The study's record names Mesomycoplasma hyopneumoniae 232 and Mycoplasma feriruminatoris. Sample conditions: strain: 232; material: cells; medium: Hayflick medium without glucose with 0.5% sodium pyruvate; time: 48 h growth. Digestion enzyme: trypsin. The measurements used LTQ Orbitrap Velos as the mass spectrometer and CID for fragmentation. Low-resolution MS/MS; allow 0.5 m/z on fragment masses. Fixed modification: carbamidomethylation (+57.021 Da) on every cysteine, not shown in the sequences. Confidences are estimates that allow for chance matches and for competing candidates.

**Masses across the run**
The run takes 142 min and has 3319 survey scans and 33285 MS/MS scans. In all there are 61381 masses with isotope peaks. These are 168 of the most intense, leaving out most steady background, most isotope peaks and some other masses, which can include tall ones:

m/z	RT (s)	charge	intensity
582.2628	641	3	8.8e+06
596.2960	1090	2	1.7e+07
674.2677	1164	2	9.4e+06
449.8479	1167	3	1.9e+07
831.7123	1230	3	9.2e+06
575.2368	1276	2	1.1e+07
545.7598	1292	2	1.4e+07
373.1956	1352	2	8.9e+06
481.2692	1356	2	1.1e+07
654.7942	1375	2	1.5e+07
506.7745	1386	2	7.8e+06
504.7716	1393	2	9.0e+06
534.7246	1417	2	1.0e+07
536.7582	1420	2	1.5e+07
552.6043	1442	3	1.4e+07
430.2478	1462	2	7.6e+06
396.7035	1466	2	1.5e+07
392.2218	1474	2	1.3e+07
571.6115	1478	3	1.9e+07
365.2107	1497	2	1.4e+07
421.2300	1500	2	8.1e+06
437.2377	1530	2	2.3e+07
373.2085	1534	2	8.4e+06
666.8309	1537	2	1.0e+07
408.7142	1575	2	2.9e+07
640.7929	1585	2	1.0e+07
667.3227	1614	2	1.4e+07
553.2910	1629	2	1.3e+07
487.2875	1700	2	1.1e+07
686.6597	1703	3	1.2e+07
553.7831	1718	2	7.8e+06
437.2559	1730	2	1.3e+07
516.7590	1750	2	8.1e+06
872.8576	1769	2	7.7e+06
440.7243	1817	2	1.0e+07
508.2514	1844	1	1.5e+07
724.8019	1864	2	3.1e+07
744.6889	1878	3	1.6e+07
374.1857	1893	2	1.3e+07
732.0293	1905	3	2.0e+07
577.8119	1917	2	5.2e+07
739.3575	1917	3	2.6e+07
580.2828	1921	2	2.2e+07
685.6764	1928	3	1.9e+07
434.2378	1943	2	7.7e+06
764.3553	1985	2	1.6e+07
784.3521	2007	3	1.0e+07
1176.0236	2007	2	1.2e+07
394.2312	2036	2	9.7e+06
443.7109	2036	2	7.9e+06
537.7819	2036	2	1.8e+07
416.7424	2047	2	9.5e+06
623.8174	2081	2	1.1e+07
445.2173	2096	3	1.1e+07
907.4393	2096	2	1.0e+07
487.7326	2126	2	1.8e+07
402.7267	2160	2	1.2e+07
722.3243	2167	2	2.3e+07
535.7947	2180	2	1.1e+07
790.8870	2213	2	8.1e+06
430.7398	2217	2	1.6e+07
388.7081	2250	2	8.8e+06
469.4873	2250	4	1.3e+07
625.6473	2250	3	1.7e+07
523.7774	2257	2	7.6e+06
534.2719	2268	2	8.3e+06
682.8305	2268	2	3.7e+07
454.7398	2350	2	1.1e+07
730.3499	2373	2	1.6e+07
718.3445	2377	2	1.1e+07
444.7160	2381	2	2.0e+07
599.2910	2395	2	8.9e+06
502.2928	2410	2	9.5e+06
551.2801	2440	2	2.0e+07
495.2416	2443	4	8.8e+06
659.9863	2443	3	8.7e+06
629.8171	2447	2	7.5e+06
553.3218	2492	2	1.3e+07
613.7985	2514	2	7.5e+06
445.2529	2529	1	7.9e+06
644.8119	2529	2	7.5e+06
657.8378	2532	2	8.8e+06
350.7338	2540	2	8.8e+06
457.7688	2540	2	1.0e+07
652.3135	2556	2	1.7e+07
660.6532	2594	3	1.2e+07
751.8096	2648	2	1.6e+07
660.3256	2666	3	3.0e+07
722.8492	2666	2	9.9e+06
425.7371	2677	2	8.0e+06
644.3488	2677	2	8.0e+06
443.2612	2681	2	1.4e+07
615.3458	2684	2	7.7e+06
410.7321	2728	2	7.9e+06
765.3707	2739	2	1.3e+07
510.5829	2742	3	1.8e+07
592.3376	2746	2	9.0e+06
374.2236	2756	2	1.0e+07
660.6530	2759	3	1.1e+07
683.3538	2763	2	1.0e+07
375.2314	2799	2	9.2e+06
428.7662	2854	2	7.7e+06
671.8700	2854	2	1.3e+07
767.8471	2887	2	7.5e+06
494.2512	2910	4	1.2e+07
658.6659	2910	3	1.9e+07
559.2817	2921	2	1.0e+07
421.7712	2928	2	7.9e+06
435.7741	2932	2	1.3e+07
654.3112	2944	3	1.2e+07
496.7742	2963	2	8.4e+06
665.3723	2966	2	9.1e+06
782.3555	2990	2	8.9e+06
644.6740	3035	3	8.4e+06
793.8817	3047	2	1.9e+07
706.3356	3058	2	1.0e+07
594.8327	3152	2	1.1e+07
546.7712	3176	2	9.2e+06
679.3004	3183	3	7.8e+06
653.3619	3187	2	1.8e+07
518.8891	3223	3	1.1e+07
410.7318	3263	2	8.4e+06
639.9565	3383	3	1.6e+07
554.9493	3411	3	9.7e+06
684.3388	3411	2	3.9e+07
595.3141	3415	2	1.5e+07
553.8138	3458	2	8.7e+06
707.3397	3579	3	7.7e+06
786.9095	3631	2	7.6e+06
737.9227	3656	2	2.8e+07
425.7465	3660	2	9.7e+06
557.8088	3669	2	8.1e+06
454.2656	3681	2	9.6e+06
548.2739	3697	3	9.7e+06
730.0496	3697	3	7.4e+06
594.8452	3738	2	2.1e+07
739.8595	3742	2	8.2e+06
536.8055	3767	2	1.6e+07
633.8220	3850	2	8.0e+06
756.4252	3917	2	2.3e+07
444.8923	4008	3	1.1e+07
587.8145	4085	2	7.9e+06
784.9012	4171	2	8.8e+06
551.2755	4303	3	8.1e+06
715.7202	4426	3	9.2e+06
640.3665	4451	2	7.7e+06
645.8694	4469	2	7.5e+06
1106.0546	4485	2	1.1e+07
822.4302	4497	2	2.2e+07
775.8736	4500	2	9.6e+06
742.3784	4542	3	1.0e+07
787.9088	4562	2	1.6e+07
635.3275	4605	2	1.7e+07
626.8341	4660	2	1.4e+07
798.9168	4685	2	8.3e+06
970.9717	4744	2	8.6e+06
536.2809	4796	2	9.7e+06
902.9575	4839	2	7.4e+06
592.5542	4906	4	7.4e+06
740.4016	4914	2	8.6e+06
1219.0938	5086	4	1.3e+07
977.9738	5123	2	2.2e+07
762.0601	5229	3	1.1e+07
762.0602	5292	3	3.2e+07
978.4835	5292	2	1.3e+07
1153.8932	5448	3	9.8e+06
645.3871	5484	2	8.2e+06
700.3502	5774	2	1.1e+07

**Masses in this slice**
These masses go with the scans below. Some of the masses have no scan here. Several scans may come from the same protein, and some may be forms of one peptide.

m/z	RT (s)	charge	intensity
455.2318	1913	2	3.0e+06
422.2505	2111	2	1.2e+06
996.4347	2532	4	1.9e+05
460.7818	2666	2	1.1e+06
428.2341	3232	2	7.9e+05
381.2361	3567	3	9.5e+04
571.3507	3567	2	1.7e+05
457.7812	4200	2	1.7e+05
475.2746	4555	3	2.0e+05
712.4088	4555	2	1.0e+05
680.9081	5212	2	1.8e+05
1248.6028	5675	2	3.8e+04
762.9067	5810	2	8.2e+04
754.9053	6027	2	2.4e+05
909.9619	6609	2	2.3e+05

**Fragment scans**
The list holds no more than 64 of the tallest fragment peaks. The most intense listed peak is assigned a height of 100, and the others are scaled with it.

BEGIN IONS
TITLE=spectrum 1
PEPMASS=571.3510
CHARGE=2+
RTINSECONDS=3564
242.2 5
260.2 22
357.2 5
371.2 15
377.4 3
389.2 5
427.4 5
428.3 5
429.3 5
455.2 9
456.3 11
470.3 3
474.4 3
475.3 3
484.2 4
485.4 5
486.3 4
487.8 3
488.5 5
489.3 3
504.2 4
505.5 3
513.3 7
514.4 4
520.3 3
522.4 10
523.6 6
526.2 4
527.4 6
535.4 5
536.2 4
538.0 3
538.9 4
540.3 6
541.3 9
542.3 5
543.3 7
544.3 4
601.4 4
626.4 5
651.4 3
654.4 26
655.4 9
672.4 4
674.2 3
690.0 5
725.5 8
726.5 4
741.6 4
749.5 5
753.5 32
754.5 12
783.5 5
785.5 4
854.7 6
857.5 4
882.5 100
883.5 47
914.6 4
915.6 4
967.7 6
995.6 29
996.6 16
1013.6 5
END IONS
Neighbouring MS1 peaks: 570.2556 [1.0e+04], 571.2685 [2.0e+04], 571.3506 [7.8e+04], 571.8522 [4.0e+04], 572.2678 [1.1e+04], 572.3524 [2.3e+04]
Labelled peaks: {"260.2": "y_2", "389.2": "y_3", "601.4": "y_5", "672.4": "y_6", "785.5": "y_7", "914.6": "y_8", "357.2": "b_3", "541.3": "b_5", "654.4": "b_6", "753.5": "b_7", "882.5": "b_8", "995.6": "b_9", "242.2": "y_2-H2O", "371.2": "y_3-H2O", "513.3": "a_5", "626.4": "a_6", "725.5": "a_7", "754.5": "b_7 M+1", "883.5": "b_8 M+1", "996.6": "b_9 M+1"}
Best match: ARELALVELK (firm)
Protein: HIT domain-containing protein (mhp365, Q600T9, Mesomycoplasma hyopneumoniae)

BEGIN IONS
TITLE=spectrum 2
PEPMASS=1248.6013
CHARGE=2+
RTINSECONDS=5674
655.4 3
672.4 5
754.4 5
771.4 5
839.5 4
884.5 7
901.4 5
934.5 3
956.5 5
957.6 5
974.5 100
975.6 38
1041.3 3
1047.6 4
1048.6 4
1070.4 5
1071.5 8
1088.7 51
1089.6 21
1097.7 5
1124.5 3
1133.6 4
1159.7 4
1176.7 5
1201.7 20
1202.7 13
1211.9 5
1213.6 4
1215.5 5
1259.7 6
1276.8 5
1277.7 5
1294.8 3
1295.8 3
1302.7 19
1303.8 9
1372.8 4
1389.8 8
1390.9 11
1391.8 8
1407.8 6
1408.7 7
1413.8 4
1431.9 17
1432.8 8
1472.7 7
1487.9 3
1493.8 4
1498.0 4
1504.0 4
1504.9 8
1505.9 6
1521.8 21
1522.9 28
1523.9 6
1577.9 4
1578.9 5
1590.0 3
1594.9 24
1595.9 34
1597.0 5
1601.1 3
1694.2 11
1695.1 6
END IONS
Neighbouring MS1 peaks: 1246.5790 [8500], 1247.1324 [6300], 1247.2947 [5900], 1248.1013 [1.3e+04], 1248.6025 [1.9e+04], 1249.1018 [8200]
Labelled peaks: {"974.5": "y_8", "1088.7": "y_9", "1201.7": "y_10", "1302.7": "y_11", "1431.9": "y_12", "1594.9": "y_13", "1294.8": "b_11", "1407.8": "b_12", "1521.8": "b_13", "957.6": "y_8-NH3", "1071.5": "y_9-NH3", "1413.8": "y_12-H2O", "1577.9": "y_13-NH3", "672.4": "b_6-NH3", "884.5": "b_8-NH3", "1047.6": "b_9-NH3", "1176.7": "b_10-NH3", "1276.8": "b_11-H2O", "1277.7": "b_11-NH3", "1389.8": "b_12-H2O", "1390.9": "b_12-NH3", "975.6": "y_8 M+1", "1089.6": "y_9 M+1", "1202.7": "y_10 M+1", "1295.8": "b_11 M+1", "1303.8": "y_11 M+1", "1391.8": "b_12-NH3 M+1", "1408.7": "b_12 M+1", "1432.8": "y_12 M+1", "1578.9": "y_13-NH3 M+1"}
Best match: INNSEMLVYETLNPENNTMIR selected as M+1 (good)
Protein: DUF1934 domain-containing protein (mhp240, Q601G2, Mesomycoplasma hyopneumoniae)

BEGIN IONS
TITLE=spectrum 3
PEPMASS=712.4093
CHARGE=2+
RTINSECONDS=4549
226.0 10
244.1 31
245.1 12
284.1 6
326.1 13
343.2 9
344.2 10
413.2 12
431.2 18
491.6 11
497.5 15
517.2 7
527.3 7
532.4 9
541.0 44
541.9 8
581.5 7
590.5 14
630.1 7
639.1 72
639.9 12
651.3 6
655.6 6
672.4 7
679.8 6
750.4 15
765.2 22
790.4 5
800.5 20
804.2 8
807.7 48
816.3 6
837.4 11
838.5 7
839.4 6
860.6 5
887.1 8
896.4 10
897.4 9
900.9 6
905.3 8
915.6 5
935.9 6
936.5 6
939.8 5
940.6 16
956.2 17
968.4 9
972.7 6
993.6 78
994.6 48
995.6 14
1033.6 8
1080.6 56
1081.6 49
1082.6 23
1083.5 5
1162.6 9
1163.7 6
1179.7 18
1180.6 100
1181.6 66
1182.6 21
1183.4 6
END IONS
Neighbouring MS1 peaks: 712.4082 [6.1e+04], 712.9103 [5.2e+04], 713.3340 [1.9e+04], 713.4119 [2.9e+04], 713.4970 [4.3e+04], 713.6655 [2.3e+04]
Labelled peaks: {"244.1": "y_2", "343.2": "y_3", "896.4": "y_8", "993.6": "y_9", "497.5": "y_9(2+)", "1080.6": "y_10", "541.0": "y_10(2+)", "1179.7": "y_11", "590.5": "y_11(2+)", "639.1": "y_12(2+)", "245.1": "b_2", "344.2": "b_3", "431.2": "b_4", "1180.6": "b_11", "226.0": "y_2-H2O", "326.1": "b_3-H2O", "413.2": "b_4-H2O", "1162.6": "b_11-H2O or y_11-NH3", "994.6": "y_9 M+1", "1181.6": "b_11 M+1"}
Best match: FPVSPGHFLVVPK (firm)
Protein: HIT domain-containing protein (mhp365, Q600T9, Mesomycoplasma hyopneumoniae)

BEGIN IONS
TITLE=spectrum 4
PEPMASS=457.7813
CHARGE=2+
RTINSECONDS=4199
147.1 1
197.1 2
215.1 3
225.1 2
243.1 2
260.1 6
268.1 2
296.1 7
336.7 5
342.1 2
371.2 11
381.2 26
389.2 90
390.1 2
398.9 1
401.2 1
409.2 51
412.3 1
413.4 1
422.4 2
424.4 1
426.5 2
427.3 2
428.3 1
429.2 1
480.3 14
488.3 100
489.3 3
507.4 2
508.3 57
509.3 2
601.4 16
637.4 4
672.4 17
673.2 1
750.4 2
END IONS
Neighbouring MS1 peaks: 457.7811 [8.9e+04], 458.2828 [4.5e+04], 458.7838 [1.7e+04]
Relative to scan 1, this peptide measures about 227.14 Da lighter. Shared peaks include scan 1's y_2, y_3, y_5 and y_6.
Labelled peaks: {"147.1": "y_1", "260.1": "y_2", "389.2": "y_3", "488.3": "y_4", "601.4": "y_5", "672.4": "y_6", "336.7": "y_6(2+)", "371.2": "y_3-H2O", "225.1": "b_2-H2O", "296.1": "b_3-H2O", "409.2": "b_4-H2O", "508.3": "b_5-H2O", "637.4": "b_6-H2O", "750.4": "b_7-H2O", "215.1": "a_2", "390.1": "y_3 M+1", "489.3": "y_4 M+1", "509.3": "b_5-H2O M+1", "673.2": "y_6 M+1"}
Best match: ELALVELK (firm)
Protein: HIT domain-containing protein (mhp365, Q600T9, Mesomycoplasma hyopneumoniae)

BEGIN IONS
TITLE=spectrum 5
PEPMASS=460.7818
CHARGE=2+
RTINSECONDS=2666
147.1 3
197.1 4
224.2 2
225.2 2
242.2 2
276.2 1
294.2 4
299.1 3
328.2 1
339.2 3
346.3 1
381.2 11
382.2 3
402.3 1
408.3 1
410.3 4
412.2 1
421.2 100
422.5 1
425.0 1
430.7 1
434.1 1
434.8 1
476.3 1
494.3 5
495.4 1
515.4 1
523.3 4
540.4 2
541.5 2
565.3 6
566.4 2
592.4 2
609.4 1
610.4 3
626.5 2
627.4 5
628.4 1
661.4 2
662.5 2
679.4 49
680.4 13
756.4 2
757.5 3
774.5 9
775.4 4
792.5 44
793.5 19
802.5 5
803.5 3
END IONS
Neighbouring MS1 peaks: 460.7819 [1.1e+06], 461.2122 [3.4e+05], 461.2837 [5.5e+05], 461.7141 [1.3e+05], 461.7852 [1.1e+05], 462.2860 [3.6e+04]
Labelled peaks: {"147.1": "y_1", "294.2": "y_2", "381.2": "y_3", "494.3": "y_4", "565.3": "y_5", "679.4": "y_6", "792.5": "y_7", "627.4": "b_6", "774.5": "b_7", "224.2": "b_2-H2O", "339.2": "b_3-NH3", "410.3": "b_4-NH3", "523.3": "b_5-NH3", "610.4": "b_6-NH3", "757.5": "b_7-NH3", "382.2": "y_3 M+1", "495.4": "y_4 M+1", "566.4": "y_5 M+1", "628.4": "b_6 M+1", "680.4": "y_6 M+1", "793.5": "y_7 M+1"}
Best match: KLNAISFK (firm)
Protein: HIT domain-containing protein (mhp365, Q600T9, Mesomycoplasma hyopneumoniae)

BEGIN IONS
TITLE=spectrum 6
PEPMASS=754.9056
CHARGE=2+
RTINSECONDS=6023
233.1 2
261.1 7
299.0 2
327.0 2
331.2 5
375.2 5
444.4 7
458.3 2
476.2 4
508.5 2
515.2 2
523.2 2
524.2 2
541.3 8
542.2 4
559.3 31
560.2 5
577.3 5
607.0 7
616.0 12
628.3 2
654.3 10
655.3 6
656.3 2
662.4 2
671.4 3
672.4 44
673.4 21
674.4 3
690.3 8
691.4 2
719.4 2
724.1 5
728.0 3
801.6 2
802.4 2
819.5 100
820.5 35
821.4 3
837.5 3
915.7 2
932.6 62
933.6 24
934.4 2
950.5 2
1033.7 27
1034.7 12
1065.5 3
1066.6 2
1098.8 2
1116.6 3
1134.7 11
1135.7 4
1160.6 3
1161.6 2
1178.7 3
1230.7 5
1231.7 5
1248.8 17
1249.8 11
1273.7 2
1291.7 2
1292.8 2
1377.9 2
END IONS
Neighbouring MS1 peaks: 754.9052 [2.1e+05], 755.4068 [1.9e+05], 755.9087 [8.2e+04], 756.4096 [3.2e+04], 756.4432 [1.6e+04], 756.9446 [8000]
Labelled peaks: {"331.2": "y_3", "444.4": "y_4", "672.4": "y_6", "819.5": "y_7", "932.6": "y_8", "1033.7": "y_9", "1134.7": "y_10", "1248.8": "y_11", "261.1": "b_2", "375.2": "b_3", "476.2": "b_4", "577.3": "b_5", "690.3": "b_6", "837.5": "b_7", "950.5": "b_8", "1065.5": "b_9", "1178.7": "b_10", "1291.7": "b_11", "541.3": "y_5-H2O", "801.6": "y_7-H2O", "1116.6": "y_10-H2O", "1230.7": "y_11-H2O", "616.0": "y_11-H2O(2+)", "458.3": "b_4-H2O", "1160.6": "b_10-H2O", "1273.7": "b_11-H2O", "233.1": "a_2", "662.4": "a_6", "559.3": "b_5-H2O or y_5", "673.4": "y_6 M+1", "691.4": "b_6 M+1", "820.5": "y_7 M+1", "933.6": "y_8 M+1", "1034.7": "y_9 M+1", "1066.6": "b_9 M+1", "1135.7": "y_10 M+1", "1249.8": "y_11 M+1", "1292.8": "b_11 M+1"}
Best match: MENTTLFLDIIAK (firm)
Protein: HIT domain-containing protein (mhp365, Q600T9, Mesomycoplasma hyopneumoniae)

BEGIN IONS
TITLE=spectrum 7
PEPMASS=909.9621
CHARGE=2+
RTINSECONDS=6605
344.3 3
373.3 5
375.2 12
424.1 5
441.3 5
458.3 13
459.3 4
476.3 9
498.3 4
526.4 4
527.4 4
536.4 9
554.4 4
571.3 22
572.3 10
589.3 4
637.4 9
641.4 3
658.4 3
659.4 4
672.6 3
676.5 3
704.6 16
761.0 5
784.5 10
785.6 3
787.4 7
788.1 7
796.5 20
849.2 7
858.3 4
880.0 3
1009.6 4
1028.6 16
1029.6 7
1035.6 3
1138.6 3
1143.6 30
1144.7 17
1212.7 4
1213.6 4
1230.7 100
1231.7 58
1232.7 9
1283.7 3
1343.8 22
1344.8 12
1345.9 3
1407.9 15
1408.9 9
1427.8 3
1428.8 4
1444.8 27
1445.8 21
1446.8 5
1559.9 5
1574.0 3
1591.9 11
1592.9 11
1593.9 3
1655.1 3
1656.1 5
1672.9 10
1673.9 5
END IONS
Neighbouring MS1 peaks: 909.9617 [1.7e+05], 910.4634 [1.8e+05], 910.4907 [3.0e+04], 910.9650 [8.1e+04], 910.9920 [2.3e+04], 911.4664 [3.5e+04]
Labelled peaks: {"373.3": "y_3", "536.4": "y_4", "637.4": "y_5", "784.5": "y_6", "1028.6": "y_8", "1143.6": "y_9", "1230.7": "y_10", "1343.8": "y_11", "672.6": "y_11(2+)", "1444.8": "y_12", "1591.9": "y_13", "796.5": "y_13(2+)", "375.2": "b_3", "476.3": "b_4", "589.3": "b_5", "676.5": "b_6", "1035.6": "b_9", "1283.7": "b_11", "1559.9": "b_13", "1672.9": "b_14", "441.3": "y_7-H2O(2+)", "1212.7": "y_10-H2O", "1427.8": "y_12-NH3", "1574.0": "y_13-H2O", "787.4": "y_13-H2O(2+)", "458.3": "b_4-H2O", "571.3": "b_5-H2O", "658.4": "b_6-H2O", "659.4": "b_6-NH3", "1428.8": "b_12-H2O", "785.6": "y_6 M+1", "1029.6": "y_8 M+1", "1144.7": "y_9 M+1", "1231.7": "y_10 M+1", "1344.8": "y_11 M+1", "1445.8": "y_12 M+1", "1592.9": "y_13 M+1", "1673.9": "b_14 M+1"}
Best match: NLFTISDEDFTYLIK (firm)
Protein: HIT domain-containing protein (mhp365, Q600T9, Mesomycoplasma hyopneumoniae)

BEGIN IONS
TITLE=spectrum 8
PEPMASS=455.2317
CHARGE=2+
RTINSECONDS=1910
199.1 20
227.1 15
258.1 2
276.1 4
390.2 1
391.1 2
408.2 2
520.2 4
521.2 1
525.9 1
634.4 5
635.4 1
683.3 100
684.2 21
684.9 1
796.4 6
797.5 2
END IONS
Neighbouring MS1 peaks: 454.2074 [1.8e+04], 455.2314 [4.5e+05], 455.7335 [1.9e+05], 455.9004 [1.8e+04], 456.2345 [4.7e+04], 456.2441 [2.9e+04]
Labelled peaks: {"276.1": "y_2", "391.1": "y_3", "520.2": "y_4", "683.3": "y_5", "796.4": "y_6", "227.1": "b_2", "390.2": "b_3", "634.4": "b_5", "258.1": "y_2-H2O", "199.1": "a_2", "521.2": "y_4 M+1", "635.4": "b_5 M+1", "684.2": "y_5 M+1", "797.5": "y_6 M+1"}
Best match: IIYEDEK (firm)
Protein: HIT domain-containing protein (mhp365, Q600T9, Mesomycoplasma hyopneumoniae)

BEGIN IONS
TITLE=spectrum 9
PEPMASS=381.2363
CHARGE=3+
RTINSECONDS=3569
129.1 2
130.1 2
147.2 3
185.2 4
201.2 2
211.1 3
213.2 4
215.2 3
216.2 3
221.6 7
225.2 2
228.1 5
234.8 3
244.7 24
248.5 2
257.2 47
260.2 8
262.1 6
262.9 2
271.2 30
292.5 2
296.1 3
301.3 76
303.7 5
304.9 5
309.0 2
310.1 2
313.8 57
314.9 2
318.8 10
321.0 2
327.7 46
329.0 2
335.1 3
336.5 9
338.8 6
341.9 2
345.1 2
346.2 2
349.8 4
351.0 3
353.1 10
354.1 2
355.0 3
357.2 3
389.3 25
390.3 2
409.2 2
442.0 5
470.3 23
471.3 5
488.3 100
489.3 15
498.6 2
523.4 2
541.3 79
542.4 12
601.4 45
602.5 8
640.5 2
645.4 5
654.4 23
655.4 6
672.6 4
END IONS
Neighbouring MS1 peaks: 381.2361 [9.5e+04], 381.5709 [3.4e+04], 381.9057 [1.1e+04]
Same neutral mass as scan 1, at another charge and at about the same time. Recurring here: scan 1's b_3, b_5, b_6, y_2, y_3, y_5 and y_6.
Labelled peaks: {"147.2": "y_1", "260.2": "y_2", "389.3": "y_3", "488.3": "y_4", "244.7": "y_4(2+)", "601.4": "y_5", "301.3": "y_5(2+)", "672.6": "y_6", "336.5": "y_6(2+)", "228.1": "b_2", "357.2": "b_3", "470.3": "b_4", "541.3": "b_5", "271.2": "b_5(2+)", "654.4": "b_6", "327.7": "b_6(2+)", "211.1": "b_2-NH3", "318.8": "b_6-H2O(2+)", "390.3": "y_3 M+1", "489.3": "y_4 M+1", "542.4": "b_5 M+1", "602.5": "y_5 M+1"}
Best match: ARELALVELK (firm)
Protein: HIT domain-containing protein (mhp365, Q600T9, Mesomycoplasma hyopneumoniae)

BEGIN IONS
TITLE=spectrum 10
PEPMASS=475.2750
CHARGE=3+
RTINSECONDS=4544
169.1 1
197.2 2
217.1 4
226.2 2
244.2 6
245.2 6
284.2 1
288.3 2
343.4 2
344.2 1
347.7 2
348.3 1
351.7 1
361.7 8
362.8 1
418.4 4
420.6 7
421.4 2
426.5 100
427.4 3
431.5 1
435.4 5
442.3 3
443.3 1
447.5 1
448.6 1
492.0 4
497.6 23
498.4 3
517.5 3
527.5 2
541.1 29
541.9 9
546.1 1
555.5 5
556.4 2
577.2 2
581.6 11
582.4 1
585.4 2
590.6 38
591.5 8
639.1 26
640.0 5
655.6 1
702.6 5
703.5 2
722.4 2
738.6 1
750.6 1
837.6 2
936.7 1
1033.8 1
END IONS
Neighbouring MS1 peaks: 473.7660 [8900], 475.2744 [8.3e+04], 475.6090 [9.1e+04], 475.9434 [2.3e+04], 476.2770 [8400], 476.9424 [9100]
The same neutral mass as scan 3, in a different charge state and at about the same time. Recurring here: that scan's y_2, y_9(2+), y_10(2+), y_11(2+) and y_12(2+).
Labelled peaks: {"244.2": "y_2", "442.3": "y_4", "555.5": "y_5", "702.6": "y_6", "497.6": "y_9(2+)", "541.1": "y_10(2+)", "590.6": "y_11(2+)", "639.1": "y_12(2+)", "585.4": "b_6", "722.4": "b_7", "361.7": "b_7(2+)", "435.4": "b_8(2+)", "492.0": "b_9(2+)", "226.2": "y_2-H2O", "217.1": "a_2", "426.5": "y_12(3+) or b_8-H2O(2+)", "443.3": "y_4 M+1", "556.4": "y_5 M+1", "703.5": "y_6 M+1"}
Best match: FPVSPGHFLVVPK (firm)
Protein: HIT domain-containing protein (mhp365, Q600T9, Mesomycoplasma hyopneumoniae)

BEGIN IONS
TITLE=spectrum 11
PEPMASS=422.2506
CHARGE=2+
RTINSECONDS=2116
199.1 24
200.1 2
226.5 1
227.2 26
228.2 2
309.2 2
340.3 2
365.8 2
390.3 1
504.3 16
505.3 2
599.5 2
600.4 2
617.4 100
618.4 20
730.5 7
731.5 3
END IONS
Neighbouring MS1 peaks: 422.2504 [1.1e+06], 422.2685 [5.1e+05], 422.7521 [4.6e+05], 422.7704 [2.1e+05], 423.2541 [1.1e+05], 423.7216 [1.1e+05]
Labelled peaks: {"390.3": "y_3", "504.3": "y_4", "617.4": "y_5", "730.5": "y_6", "227.2": "b_2", "340.3": "b_3", "199.1": "a_2", "505.3": "y_4 M+1", "618.4": "y_5 M+1", "731.5": "y_6 M+1"}
Best match: LLINNEK (firm)
Protein: HIT domain-containing protein (mhp365, Q600T9, Mesomycoplasma hyopneumoniae)

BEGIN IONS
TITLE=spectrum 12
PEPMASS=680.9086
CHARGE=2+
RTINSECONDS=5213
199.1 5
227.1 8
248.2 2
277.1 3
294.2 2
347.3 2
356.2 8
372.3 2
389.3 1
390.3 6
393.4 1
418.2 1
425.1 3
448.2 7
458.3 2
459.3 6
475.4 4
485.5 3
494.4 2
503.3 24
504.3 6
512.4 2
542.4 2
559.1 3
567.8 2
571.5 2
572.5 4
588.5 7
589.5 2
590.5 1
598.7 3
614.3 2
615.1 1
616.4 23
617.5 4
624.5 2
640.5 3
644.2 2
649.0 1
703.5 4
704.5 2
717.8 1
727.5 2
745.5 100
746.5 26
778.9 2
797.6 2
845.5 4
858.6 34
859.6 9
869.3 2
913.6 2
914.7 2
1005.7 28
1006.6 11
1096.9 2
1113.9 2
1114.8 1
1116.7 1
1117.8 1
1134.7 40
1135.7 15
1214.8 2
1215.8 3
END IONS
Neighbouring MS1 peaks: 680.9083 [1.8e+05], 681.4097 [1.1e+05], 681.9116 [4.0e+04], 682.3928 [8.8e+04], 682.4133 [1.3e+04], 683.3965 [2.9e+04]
Labelled peaks: {"248.2": "y_2", "347.3": "y_3", "448.2": "y_4", "745.5": "y_7", "858.6": "y_8", "1005.7": "y_9", "1134.7": "y_10", "624.5": "y_11(2+)", "227.1": "b_2", "356.2": "b_3", "503.3": "b_4", "616.4": "b_5", "703.5": "b_6", "913.6": "b_8", "1214.8": "b_11", "640.5": "y_6-H2O", "199.1": "a_2", "475.4": "a_4", "588.5": "a_5", "504.3": "b_4 M+1", "617.5": "b_5 M+1", "704.5": "b_6 M+1", "746.5": "y_7 M+1", "859.6": "y_8 M+1", "1006.6": "y_9 M+1", "1135.7": "y_10 M+1"}
Best match: IIEFISPITVTK (firm)
Protein: DUF1934 domain-containing protein (mhp240, Q601G2, Mesomycoplasma hyopneumoniae)

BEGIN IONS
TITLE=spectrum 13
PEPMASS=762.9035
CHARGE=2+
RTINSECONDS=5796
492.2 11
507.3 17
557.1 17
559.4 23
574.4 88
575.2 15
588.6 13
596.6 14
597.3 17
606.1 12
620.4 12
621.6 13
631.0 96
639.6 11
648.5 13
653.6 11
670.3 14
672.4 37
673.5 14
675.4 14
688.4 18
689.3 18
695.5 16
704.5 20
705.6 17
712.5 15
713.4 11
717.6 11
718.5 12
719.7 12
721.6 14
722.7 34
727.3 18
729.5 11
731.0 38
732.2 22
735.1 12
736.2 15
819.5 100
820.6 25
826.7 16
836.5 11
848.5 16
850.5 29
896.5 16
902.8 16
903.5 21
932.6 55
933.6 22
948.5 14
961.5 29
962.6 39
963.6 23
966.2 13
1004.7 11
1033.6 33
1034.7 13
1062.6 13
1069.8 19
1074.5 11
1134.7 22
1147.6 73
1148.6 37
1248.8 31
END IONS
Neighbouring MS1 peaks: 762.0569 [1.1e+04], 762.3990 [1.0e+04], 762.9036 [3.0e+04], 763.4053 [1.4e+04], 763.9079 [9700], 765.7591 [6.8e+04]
Compared with scan 6, the neutral mass is about 16.00 Da heavier. The peaks in common include scan 6's y_6, y_7, y_8, y_9, y_10 and y_11. Moved by the same mass: that scan's b_4 to 492.2.
Labelled peaks: {"559.4": "y_5", "672.4": "y_6", "819.5": "y_7", "932.6": "y_8", "1033.6": "y_9", "1134.7": "y_10", "1248.8": "y_11", "492.2": "b_4", "688.4": "b_6-H2O", "948.5": "b_8-H2O", "673.5": "y_6 M+1", "820.6": "y_7 M+1", "933.6": "y_8 M+1", "1034.7": "y_9 M+1"}
Best match: M(+15.99)ENTTLFLDIIAK (firm)
Protein: HIT domain-containing protein (mhp365, Q600T9, Mesomycoplasma hyopneumoniae)

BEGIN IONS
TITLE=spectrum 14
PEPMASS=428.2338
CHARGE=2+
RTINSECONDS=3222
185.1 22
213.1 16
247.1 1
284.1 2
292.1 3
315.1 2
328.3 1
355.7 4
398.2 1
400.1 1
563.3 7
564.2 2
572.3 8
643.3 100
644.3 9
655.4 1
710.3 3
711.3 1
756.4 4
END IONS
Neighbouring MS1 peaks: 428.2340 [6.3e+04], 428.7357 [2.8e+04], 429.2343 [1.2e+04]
Labelled peaks: {"572.3": "y_4", "643.3": "y_5", "756.4": "y_6", "213.1": "b_2", "284.1": "b_3", "185.1": "a_2", "644.3": "y_5 M+1"}
Best match: VIAFYDK (fair)
Protein: HIT domain-containing protein (mhp365, Q600T9, Mesomycoplasma hyopneumoniae), if the peptide is right

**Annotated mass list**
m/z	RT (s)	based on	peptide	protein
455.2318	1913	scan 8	IIYEDEK	mhp365
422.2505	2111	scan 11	LLINNEK	mhp365
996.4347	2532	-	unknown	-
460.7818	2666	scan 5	KLNAISFK	mhp365
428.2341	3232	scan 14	VIAFYDK (uncertain)	mhp365, if the peptide is right
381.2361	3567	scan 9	ARELALVELK	mhp365
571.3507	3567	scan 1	ARELALVELK	mhp365
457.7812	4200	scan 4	ELALVELK	mhp365
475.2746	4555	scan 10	FPVSPGHFLVVPK	mhp365
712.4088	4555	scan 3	FPVSPGHFLVVPK	mhp365
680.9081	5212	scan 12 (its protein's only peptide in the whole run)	IIEFISPITVTK	mhp240 (rests on one peptide)
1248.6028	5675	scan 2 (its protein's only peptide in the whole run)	INNSEMLVYETLNPENNTMIR selected as M+1	mhp240 (rests on one peptide)
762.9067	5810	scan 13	M(+15.99)ENTTLFLDIIAK	mhp365
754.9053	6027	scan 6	MENTTLFLDIIAK	mhp365
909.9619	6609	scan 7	NLFTISDEDFTYLIK	mhp365

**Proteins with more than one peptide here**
- Scans 1, 3, 4, 5, 6, 7, 8, 9, 10, 11 and 13: 8 peptides of HIT domain-containing protein (mhp365, Q600T9, Mesomycoplasma hyopneumoniae). These scans cover residues 1-13, 19-25, 33-45, 50-64 and 66-90 of its 110 residues. Scan 14 may belong here too.
- Scans 2 and 12: 2 peptides of DUF1934 domain-containing protein (mhp240, Q601G2, Mesomycoplasma hyopneumoniae). These scans cover residues 18-29 and 32-52 of its 136 residues.